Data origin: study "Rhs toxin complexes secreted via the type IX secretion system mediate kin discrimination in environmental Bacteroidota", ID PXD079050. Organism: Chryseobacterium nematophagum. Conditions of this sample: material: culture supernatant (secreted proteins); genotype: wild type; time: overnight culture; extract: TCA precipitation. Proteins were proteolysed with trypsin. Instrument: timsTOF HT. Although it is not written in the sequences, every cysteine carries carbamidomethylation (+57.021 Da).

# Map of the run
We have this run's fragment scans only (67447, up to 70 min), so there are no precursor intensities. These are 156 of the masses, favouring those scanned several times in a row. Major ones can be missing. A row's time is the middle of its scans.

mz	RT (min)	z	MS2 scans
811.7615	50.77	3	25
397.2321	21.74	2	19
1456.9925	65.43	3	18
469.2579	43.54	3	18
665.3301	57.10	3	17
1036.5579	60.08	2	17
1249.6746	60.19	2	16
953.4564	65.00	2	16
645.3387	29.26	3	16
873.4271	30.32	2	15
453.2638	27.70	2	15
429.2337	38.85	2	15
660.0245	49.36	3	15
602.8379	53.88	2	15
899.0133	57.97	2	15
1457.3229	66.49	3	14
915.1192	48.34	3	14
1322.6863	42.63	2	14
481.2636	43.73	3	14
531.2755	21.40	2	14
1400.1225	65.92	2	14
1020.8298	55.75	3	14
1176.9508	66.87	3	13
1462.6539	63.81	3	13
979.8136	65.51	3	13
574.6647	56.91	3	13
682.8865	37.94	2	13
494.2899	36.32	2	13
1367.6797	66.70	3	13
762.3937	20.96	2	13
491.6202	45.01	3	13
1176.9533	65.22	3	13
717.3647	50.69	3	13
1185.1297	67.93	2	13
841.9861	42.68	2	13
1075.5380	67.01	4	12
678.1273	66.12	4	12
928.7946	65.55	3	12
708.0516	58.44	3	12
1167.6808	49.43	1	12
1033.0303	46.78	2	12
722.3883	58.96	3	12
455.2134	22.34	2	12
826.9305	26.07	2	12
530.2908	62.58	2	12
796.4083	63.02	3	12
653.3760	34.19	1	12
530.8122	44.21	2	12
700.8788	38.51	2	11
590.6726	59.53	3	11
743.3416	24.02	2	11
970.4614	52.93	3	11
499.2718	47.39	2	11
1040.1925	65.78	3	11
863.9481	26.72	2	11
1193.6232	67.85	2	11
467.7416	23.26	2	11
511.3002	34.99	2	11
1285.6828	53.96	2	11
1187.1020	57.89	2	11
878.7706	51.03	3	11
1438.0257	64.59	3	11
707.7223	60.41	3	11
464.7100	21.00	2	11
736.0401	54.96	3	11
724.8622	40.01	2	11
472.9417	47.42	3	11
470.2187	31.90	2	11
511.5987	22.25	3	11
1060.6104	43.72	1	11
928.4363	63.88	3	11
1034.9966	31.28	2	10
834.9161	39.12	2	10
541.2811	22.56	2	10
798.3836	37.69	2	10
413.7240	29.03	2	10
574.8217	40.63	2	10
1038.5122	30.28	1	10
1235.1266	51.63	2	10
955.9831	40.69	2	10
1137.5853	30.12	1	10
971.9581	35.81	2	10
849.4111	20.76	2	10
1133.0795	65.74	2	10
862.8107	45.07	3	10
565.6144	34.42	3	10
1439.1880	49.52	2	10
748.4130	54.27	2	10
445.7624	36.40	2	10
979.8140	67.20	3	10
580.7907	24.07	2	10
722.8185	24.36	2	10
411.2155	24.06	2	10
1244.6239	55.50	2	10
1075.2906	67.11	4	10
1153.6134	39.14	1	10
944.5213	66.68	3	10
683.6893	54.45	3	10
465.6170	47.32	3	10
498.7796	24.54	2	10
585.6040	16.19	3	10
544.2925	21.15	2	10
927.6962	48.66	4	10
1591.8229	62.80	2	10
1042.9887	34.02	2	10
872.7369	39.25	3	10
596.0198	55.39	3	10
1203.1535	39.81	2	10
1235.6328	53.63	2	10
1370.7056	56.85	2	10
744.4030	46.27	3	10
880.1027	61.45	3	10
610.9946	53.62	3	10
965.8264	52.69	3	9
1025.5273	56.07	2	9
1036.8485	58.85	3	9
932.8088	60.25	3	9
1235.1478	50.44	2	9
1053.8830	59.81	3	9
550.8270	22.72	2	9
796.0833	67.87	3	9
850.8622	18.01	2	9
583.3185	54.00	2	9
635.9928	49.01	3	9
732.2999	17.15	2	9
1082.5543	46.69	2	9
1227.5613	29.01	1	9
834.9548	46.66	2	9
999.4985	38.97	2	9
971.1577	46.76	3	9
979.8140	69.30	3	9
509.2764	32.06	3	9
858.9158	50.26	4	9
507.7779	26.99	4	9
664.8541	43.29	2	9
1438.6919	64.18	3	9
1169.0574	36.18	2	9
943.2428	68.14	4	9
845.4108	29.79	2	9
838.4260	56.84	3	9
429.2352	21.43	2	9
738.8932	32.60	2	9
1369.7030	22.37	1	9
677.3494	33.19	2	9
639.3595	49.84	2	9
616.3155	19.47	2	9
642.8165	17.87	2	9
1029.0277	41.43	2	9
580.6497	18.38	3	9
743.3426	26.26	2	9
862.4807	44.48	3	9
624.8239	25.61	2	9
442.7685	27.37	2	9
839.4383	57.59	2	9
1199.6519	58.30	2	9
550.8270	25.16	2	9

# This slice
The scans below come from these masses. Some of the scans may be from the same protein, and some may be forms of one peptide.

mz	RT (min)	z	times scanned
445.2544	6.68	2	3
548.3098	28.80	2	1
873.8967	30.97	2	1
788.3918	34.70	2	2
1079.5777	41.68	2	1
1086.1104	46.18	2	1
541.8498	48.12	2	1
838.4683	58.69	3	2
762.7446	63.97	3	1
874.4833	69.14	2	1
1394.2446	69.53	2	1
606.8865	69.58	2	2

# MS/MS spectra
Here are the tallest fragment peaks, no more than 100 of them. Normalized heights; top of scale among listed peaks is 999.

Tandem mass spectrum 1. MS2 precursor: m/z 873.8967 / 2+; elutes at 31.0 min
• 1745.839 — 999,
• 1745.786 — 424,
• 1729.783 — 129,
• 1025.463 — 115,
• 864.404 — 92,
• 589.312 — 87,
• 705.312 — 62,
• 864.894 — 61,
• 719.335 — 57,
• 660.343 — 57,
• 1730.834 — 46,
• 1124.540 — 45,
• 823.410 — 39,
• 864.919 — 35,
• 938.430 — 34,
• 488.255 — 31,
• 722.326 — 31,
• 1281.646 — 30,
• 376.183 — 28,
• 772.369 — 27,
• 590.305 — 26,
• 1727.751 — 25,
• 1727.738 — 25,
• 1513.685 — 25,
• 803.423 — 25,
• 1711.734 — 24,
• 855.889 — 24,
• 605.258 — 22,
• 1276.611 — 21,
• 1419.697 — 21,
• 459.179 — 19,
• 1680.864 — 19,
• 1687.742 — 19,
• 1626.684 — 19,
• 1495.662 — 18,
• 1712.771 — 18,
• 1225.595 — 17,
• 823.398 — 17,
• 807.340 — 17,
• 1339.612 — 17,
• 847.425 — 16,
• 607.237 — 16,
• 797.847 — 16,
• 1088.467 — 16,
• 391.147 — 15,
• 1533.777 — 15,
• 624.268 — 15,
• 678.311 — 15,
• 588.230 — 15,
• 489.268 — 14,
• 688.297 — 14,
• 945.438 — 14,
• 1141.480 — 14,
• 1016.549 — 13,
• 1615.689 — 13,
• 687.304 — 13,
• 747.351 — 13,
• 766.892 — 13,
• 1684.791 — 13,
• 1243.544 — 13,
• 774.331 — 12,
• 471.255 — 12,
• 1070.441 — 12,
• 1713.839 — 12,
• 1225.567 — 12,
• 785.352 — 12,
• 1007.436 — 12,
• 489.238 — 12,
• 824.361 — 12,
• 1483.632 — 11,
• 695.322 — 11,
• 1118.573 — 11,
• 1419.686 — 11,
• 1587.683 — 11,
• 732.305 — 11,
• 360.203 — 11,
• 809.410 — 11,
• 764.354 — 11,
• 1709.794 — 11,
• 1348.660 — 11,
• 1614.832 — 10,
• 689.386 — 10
Peak labels:
y3	376.183
y4	489.268
y5	590.305
y10	1124.540
b10	1070.441
y4-18	471.255
precursor-18^2	864.894
Plausible peptides:
1) GFALSM[+15.9949]DANFSTLDNK, very low

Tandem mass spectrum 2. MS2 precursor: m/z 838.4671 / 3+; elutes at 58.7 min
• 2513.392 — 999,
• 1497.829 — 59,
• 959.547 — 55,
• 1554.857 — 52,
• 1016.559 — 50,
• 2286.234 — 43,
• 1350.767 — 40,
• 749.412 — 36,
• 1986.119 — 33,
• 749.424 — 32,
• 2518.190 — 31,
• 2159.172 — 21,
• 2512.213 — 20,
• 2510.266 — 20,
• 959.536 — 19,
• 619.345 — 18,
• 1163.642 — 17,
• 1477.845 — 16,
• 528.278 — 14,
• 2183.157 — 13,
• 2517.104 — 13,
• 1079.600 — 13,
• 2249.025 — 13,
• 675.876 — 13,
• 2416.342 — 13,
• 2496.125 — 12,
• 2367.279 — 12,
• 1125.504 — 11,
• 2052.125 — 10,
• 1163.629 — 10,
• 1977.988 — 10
Peak labels:
y7	749.412
y9	959.547
y10	1016.559
y11	1163.629
y18	1986.119
y21	2286.234
b5	528.278
b11^2	619.345
b12	1350.767
b12^2	675.876
b13	1497.829
b13^2	749.424
b14	1554.857
b19	2052.125
b20	2183.157
b22	2367.279
precursor	2513.392
Plausible peptides:
1) VKEGNPILKEELFGPLGMVMIAK, fairly high

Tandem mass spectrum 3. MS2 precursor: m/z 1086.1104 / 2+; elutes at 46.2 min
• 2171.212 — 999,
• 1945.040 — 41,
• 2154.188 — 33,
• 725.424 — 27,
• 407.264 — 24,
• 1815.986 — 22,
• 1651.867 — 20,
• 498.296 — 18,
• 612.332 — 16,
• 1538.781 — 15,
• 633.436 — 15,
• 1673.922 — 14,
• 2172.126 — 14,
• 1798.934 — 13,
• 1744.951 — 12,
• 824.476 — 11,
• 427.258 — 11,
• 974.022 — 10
Peak labels:
y3	407.264
y5	633.436
y15	1673.922
y16	1744.951
y17	1815.986
y18	1945.040
b4	427.258
b5	498.296
b7	612.332
b8	725.424
b9	824.476
b15	1538.781
b16	1651.867
precursor	2171.212
Plausible peptides:
1) IIEAAGGIVNNENKDILFIK, high

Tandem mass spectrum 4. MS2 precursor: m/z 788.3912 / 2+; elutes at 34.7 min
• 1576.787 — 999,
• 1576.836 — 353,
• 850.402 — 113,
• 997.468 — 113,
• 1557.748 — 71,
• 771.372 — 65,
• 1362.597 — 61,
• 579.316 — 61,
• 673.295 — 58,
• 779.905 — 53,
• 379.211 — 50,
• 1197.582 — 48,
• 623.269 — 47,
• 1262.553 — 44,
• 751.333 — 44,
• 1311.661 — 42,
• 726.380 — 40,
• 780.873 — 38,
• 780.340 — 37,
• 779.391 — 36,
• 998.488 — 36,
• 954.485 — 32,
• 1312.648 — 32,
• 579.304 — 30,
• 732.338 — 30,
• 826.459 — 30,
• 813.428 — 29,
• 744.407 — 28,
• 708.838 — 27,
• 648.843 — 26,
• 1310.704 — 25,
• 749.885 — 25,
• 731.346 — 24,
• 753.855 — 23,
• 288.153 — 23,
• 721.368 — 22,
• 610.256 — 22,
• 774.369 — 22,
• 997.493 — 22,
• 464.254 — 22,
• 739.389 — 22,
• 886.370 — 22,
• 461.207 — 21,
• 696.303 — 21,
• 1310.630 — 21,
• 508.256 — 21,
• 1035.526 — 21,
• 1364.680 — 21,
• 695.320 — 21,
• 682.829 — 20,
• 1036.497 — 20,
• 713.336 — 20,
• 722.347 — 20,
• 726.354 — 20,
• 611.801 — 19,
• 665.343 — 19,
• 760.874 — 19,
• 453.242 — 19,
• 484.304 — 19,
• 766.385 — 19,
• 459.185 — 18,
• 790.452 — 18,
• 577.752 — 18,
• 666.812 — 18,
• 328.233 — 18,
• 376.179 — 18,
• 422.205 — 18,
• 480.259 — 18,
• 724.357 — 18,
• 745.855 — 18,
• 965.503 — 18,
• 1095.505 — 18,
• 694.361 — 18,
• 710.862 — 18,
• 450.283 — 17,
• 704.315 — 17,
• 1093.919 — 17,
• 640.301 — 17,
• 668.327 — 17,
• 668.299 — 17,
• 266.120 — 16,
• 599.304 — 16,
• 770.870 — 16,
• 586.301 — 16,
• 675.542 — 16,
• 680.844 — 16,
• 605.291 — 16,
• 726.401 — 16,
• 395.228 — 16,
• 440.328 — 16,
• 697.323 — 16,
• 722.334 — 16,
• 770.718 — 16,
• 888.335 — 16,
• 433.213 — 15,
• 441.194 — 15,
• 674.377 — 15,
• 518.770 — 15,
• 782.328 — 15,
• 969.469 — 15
Peak labels:
y3	395.228
y5	579.316
y6	726.380
y8	954.485
y10	1197.582
y10^2	599.304
b2	266.120
b3	379.211
b4	508.256
b6	751.333
b6^2	376.179
b7	850.402
b8	997.468
y4-18	464.254
y12-18^2	710.862
a4	480.259
precursor-18^2	779.391
Plausible peptides:
1) HQIENEVFPSTFK, high

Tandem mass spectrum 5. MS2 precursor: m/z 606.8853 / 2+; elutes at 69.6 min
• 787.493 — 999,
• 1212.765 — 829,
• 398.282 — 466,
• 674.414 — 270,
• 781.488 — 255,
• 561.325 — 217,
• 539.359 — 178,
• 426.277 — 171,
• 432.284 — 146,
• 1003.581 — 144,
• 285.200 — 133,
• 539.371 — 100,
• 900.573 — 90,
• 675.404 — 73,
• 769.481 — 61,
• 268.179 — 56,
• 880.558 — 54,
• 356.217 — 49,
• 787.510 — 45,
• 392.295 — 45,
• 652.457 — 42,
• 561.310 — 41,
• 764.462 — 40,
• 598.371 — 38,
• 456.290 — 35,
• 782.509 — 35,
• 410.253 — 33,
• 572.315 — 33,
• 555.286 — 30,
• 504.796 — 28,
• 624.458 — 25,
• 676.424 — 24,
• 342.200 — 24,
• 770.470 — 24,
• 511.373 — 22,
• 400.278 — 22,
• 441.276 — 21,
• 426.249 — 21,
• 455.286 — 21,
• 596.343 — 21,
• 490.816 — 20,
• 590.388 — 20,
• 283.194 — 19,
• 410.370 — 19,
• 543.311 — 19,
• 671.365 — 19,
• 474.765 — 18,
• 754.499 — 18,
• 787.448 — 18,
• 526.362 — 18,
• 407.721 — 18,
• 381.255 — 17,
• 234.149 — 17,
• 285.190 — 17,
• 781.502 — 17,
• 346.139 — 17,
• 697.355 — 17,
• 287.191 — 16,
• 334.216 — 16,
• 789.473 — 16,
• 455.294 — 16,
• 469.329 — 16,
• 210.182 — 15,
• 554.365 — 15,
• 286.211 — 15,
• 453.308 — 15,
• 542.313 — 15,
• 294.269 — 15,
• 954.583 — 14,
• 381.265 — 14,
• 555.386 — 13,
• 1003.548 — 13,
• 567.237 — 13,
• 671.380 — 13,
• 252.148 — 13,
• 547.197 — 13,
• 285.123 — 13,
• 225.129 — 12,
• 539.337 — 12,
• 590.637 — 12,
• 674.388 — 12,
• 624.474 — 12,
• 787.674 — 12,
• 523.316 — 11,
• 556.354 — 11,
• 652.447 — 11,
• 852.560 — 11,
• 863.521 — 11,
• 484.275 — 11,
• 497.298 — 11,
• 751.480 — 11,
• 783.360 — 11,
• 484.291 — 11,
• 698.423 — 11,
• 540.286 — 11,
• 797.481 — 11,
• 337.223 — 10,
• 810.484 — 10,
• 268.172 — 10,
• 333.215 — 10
Peak labels:
y4	432.284
y5	561.325
y6	674.414
y7	787.493
b4	426.277
b5	539.359
b6	652.447
b7	781.488
y5-18	543.311
y7-18	769.481
y7-17	770.470
b7-17	764.462
a4	398.282
precursor-17^2	598.371
precursor	1212.765
Plausible peptides:
1) NLVVLIETALK, low

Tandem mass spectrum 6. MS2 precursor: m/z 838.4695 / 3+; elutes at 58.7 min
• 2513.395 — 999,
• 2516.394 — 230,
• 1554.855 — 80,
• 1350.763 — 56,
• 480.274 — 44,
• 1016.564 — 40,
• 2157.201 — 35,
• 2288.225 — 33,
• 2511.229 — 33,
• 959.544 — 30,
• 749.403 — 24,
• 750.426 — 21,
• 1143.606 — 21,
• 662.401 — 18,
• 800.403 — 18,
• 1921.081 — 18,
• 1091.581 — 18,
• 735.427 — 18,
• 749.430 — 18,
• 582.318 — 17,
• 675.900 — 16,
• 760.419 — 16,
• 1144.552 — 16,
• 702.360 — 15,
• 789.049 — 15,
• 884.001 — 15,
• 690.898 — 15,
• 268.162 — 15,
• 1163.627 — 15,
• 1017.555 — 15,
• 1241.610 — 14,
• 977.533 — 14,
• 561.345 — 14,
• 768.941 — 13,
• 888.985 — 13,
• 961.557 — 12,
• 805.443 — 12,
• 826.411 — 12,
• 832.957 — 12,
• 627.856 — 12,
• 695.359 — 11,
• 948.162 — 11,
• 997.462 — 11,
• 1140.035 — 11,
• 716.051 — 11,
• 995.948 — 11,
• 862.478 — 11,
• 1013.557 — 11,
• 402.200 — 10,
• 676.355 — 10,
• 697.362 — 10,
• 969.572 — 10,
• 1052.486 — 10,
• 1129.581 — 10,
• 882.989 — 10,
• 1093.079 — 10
The same precursor as scan 2 and at about the same time. The peaks in common include scan 2's b12, b13^2, b14, y7, y9, y10 and y11.
Peak labels:
y5	561.345
y7	749.403
y8	862.478
y9	959.544
y9^2	480.274
y10	1016.564
y11	1163.627
y11^2	582.318
y20	2157.201
y21^2	1143.606
y22^3	805.443
b12	1350.763
b13^2	749.430
b14	1554.855
b16^2	882.989
b19-18^2	1017.555
precursor	2513.395
Plausible peptides:
1) VKEGNPILKEELFGPLGMVMIAK, fairly high

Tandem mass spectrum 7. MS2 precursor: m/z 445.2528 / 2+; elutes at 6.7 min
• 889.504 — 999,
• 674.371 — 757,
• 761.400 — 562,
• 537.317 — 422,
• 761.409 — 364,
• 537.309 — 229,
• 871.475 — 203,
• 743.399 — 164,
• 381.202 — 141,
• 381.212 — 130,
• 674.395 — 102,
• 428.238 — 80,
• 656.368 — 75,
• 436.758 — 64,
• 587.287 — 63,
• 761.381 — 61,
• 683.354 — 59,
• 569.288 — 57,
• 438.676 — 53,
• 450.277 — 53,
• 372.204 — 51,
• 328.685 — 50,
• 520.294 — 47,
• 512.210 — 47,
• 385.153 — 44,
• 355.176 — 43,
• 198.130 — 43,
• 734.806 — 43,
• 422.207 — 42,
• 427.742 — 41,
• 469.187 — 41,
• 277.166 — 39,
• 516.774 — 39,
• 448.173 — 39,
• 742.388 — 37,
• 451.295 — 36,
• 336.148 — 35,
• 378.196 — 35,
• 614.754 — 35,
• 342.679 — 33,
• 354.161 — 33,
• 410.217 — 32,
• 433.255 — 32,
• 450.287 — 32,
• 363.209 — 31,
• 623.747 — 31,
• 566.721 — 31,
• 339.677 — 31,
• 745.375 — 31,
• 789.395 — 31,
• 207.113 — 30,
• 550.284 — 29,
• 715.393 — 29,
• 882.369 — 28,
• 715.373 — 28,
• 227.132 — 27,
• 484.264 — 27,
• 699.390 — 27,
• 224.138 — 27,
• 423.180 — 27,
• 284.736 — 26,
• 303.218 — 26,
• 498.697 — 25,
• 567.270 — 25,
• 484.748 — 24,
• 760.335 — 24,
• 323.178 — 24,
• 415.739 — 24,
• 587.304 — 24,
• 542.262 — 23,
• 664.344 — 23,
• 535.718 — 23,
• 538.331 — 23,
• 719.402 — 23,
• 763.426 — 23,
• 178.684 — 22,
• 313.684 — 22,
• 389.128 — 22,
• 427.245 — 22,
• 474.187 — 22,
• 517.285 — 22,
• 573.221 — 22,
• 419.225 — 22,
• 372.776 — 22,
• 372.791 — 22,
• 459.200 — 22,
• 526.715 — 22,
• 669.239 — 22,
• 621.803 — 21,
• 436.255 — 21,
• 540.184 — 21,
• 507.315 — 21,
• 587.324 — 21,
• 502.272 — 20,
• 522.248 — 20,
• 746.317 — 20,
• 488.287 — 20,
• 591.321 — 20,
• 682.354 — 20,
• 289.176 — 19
Peak labels: none made
Plausible peptides: not identified

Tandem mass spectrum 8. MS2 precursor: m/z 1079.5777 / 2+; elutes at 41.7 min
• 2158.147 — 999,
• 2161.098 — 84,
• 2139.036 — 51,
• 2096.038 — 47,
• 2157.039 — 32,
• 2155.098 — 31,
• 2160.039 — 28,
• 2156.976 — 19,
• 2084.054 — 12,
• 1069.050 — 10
Peak labels:
precursor	2158.147
Plausible peptides:
1) IITNEMNKPISQSIAEIEK, low

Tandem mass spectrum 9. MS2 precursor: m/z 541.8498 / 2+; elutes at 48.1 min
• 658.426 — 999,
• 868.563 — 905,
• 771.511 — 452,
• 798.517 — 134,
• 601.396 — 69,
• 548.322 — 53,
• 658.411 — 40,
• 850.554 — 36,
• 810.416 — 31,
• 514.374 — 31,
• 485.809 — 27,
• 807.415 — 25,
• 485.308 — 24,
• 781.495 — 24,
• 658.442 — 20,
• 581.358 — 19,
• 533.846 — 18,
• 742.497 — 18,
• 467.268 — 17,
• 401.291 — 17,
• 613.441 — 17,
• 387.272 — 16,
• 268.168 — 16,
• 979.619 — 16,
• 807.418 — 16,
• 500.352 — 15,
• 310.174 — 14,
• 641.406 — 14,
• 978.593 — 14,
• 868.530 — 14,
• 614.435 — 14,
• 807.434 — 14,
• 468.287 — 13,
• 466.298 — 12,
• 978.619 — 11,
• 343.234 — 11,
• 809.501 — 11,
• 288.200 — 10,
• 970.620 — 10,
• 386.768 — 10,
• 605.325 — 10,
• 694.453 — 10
Peak labels:
y2	288.200
y3	401.291
y4	514.374
y5	601.396
y6	658.426
y7	771.511
y8	868.563
y9^2	485.308
y6-17	641.406
y8-18	850.554
PIG internal	268.168
y9^2 isotope	485.809
Plausible peptides:
1) ITPIGSIILR, high

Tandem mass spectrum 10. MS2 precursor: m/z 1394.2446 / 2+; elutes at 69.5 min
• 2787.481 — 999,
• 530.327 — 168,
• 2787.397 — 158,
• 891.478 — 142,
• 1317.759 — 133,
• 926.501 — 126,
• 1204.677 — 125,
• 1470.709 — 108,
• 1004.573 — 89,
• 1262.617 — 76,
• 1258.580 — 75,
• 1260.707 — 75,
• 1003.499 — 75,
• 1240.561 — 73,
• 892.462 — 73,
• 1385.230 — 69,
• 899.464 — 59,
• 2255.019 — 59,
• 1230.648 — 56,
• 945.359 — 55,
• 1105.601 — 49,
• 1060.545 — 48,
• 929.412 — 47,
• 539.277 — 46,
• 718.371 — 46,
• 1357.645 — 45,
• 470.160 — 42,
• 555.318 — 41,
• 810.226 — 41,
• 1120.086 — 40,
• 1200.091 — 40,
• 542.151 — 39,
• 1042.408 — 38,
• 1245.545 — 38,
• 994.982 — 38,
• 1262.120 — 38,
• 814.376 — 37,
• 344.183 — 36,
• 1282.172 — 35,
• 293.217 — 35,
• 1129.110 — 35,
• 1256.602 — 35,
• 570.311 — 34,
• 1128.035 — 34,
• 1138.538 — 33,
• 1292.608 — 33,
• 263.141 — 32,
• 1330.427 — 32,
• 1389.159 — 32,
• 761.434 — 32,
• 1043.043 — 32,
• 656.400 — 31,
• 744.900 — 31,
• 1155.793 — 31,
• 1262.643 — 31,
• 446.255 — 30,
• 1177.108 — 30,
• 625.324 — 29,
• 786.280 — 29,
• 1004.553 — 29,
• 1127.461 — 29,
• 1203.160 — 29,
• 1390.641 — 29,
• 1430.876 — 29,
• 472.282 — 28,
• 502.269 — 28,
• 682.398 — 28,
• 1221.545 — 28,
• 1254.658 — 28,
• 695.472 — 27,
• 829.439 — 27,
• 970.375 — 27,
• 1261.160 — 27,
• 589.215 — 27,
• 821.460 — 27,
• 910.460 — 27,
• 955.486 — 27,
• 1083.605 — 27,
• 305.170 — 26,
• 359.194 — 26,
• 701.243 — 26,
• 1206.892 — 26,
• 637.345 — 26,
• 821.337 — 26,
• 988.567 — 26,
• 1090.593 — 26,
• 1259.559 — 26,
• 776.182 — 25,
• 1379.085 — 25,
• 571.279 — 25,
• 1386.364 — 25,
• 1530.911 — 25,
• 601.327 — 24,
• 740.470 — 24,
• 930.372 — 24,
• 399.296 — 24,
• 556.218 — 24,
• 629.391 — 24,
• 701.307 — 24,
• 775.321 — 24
Peak labels:
y4	530.327
y5	629.391
y7	891.478
y8	1004.573
y10	1204.677
y11	1317.759
b5	570.311
b7	814.376
b8	929.412
b11	1258.580
b12	1357.645
b13	1470.709
b10-18	1127.461
b11-18	1240.561
precursor-18^2	1385.230
precursor	2787.481
Plausible peptides:
1) IIDIDDEDESLVILSLLMMVLLER, fairly high

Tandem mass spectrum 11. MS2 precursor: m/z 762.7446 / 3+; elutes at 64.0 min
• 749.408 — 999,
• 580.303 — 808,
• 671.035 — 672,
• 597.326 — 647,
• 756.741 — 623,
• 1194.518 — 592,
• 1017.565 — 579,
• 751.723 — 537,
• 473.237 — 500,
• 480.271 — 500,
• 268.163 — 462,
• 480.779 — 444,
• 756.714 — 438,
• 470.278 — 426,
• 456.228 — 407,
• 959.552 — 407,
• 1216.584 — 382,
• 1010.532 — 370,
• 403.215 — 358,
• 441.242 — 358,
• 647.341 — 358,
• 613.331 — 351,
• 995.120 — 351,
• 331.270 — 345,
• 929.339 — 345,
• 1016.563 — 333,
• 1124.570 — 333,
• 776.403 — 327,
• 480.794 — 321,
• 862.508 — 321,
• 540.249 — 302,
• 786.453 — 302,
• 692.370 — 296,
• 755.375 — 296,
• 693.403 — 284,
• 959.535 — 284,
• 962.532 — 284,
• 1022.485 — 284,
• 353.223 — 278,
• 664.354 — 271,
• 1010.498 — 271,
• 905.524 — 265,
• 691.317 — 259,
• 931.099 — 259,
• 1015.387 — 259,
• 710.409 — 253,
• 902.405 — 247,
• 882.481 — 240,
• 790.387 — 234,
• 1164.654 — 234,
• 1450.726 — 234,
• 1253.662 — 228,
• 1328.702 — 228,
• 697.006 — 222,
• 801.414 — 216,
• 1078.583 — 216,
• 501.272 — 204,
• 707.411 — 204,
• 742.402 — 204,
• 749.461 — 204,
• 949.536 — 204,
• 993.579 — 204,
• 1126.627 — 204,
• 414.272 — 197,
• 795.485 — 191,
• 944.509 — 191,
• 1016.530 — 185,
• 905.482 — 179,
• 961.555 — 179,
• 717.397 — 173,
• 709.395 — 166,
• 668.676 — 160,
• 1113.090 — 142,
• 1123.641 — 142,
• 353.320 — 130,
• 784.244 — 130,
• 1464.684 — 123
Relative to scan 2, the neutral mass is about 227.17 Da lighter. Shared peaks include scan 2's y7, y9 and y10.
Peak labels:
y6	692.370
y7	749.408
y9	959.535
y9^2	480.271
y10	1016.563
y18^2	993.579
b8^2	441.242
b9	1010.532
b12^2	664.354
b11-17	1253.662
precursor-18^3	756.741
Plausible peptides:
1) EGNPILKEELFGPLGMVMIAK, fairly high

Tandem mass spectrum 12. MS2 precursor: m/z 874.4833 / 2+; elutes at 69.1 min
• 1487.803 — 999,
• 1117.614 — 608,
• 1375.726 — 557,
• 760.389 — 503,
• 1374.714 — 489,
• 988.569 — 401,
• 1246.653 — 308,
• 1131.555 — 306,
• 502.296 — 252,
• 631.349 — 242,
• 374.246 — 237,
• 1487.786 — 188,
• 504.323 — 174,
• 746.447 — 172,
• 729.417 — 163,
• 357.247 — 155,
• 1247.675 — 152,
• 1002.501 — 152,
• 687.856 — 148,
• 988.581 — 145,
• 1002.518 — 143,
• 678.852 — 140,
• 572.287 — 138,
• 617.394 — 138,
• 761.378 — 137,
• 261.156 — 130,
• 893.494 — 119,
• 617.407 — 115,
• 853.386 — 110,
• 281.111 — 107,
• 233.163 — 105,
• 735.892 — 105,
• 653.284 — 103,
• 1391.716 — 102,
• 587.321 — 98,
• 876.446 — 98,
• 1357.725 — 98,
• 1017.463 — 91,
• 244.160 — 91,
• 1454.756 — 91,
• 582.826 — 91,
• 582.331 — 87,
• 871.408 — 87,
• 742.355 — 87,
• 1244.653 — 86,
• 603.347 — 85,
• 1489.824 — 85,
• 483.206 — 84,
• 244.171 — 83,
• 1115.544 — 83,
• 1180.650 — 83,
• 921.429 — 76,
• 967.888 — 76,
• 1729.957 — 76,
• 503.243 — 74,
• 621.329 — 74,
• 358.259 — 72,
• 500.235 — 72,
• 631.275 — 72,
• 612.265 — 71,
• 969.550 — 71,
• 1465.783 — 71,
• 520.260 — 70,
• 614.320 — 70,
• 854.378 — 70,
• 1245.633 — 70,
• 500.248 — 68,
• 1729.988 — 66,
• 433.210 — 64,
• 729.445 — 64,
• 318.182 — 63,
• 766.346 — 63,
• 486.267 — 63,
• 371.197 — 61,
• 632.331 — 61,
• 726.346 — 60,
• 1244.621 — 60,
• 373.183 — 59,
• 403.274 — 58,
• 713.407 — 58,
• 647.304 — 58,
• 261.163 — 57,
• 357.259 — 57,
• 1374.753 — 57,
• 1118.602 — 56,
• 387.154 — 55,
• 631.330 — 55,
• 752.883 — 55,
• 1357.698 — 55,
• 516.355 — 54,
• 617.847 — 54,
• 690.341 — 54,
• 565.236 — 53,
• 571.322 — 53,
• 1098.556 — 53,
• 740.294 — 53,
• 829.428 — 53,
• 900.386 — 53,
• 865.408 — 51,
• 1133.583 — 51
Peak labels:
y3	357.247
y4	504.323
y5	617.407
y6	746.447
y8	988.569
y9	1117.614
y10	1246.653
y11	1374.714
y11^2	687.856
y12	1487.803
b2	261.163
b3	374.246
b4	502.296
b5	631.349
b6	760.389
b8	1002.518
b9	1131.555
b10	1244.653
b11	1391.716
y6-17	729.417
y8-17^2	486.267
y11-17	1357.698
y11-18^2	678.852
y12-17^2	735.892
b5-17	614.320
b12-17	1487.786
a2	233.163
a5	603.347
IQE internal	371.197
QEE internal	387.154
IQEE internal	500.235
y11 isotope	1375.726
Plausible peptides:
1) FIIQEEIEELFLPK, high

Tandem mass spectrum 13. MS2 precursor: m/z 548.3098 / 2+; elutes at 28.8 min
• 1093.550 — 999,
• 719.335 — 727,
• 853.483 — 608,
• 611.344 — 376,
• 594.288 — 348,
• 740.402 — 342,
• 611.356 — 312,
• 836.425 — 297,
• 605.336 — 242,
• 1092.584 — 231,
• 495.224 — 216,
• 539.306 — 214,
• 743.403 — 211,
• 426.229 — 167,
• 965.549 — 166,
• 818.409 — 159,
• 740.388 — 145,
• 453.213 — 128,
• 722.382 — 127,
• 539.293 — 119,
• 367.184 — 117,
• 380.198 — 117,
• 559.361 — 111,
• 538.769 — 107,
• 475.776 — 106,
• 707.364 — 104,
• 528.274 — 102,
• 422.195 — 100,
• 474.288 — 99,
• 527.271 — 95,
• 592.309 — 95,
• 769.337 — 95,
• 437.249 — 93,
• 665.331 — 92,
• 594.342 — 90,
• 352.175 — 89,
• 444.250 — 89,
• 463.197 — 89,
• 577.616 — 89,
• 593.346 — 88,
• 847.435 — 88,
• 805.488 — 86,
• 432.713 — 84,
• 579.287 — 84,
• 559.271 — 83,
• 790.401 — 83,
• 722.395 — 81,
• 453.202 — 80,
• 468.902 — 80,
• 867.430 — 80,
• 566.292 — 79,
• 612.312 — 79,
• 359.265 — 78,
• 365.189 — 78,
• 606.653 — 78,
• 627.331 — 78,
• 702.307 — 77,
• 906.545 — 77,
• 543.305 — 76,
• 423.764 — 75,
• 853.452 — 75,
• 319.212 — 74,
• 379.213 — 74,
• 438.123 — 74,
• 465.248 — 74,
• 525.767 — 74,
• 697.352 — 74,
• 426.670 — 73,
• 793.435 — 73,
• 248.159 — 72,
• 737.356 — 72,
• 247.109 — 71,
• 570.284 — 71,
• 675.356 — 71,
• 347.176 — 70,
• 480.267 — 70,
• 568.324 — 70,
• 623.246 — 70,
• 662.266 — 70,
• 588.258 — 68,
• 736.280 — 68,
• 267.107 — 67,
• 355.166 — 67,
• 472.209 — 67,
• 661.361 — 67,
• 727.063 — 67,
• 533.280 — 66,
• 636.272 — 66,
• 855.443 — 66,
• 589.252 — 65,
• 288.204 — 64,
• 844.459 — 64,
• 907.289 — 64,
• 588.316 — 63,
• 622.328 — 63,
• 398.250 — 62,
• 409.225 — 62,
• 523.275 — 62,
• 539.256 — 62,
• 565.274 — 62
Peak labels:
y3	359.265
y4	474.288
y5	611.356
y6	740.388
y7	853.483
b5	622.328
b6	737.356
b7	836.425
y5-18	593.346
y6-18	722.382
b6-18	719.335
b7-18	818.409
precursor-18^2	539.306
LEH internal	380.198
HDVI internal	465.248
LEHD internal	495.224
Plausible peptides:
1) EILEHDVIK, high

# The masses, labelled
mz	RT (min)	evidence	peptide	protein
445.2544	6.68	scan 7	unknown	-
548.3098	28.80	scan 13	EILEHDVIK	Aldehyde dehydrogenase family protein (A0A3M7L7S5)
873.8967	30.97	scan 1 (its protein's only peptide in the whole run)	GFALSM[+15.9949]DANFSTLDNK (only a guess)	SusC/RagA family TonB-linked outer membrane protein (A0A3M7TE99), if the peptide is right (rests on one peptide)
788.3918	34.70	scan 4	HQIENEVFPSTFK	NUDIX domain-containing protein (A0A3M7LDI6)
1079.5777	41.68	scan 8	IITNEMNKPISQSIAEIEK (uncertain)	Aldehyde dehydrogenase family protein (A0A3M7L7S5), if the peptide is right
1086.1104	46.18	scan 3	IIEAAGGIVNNENKDILFIK	NUDIX domain-containing protein (A0A3M7LDI6)
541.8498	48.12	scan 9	ITPIGSIILR	yaiO
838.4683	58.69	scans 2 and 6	VKEGNPILKEELFGPLGMVMIAK	Aldehyde dehydrogenase family protein (A0A3M7L7S5)
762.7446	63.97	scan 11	EGNPILKEELFGPLGMVMIAK	Aldehyde dehydrogenase family protein (A0A3M7L7S5)
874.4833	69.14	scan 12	FIIQEEIEELFLPK	Aldehyde dehydrogenase family protein (A0A3M7L7S5)
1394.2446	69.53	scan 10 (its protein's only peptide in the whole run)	IIDIDDEDESLVILSLLMMVLLER	Uncharacterized protein (A0A3M7TKK4) (rests on one peptide)
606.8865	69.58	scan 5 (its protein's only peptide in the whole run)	NLVVLIETALK (uncertain)	TolC family protein (A0A3M7L9V1), if the peptide is right (rests on one peptide)

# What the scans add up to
- Scans 2, 6, 11, 12 and 13: 4 peptides of Aldehyde dehydrogenase family protein (D1632_17390, A0A3M7L7S5). These scans cover residues 171-179, 247-260 and 325-347 of its 430 residues. Scan 8 may belong here too.
- Scans 3 and 4: 2 peptides of NUDIX domain-containing protein (D1632_07910, A0A3M7LDI6). These scans cover residues 67-86 and 176-188 of its 202 residues.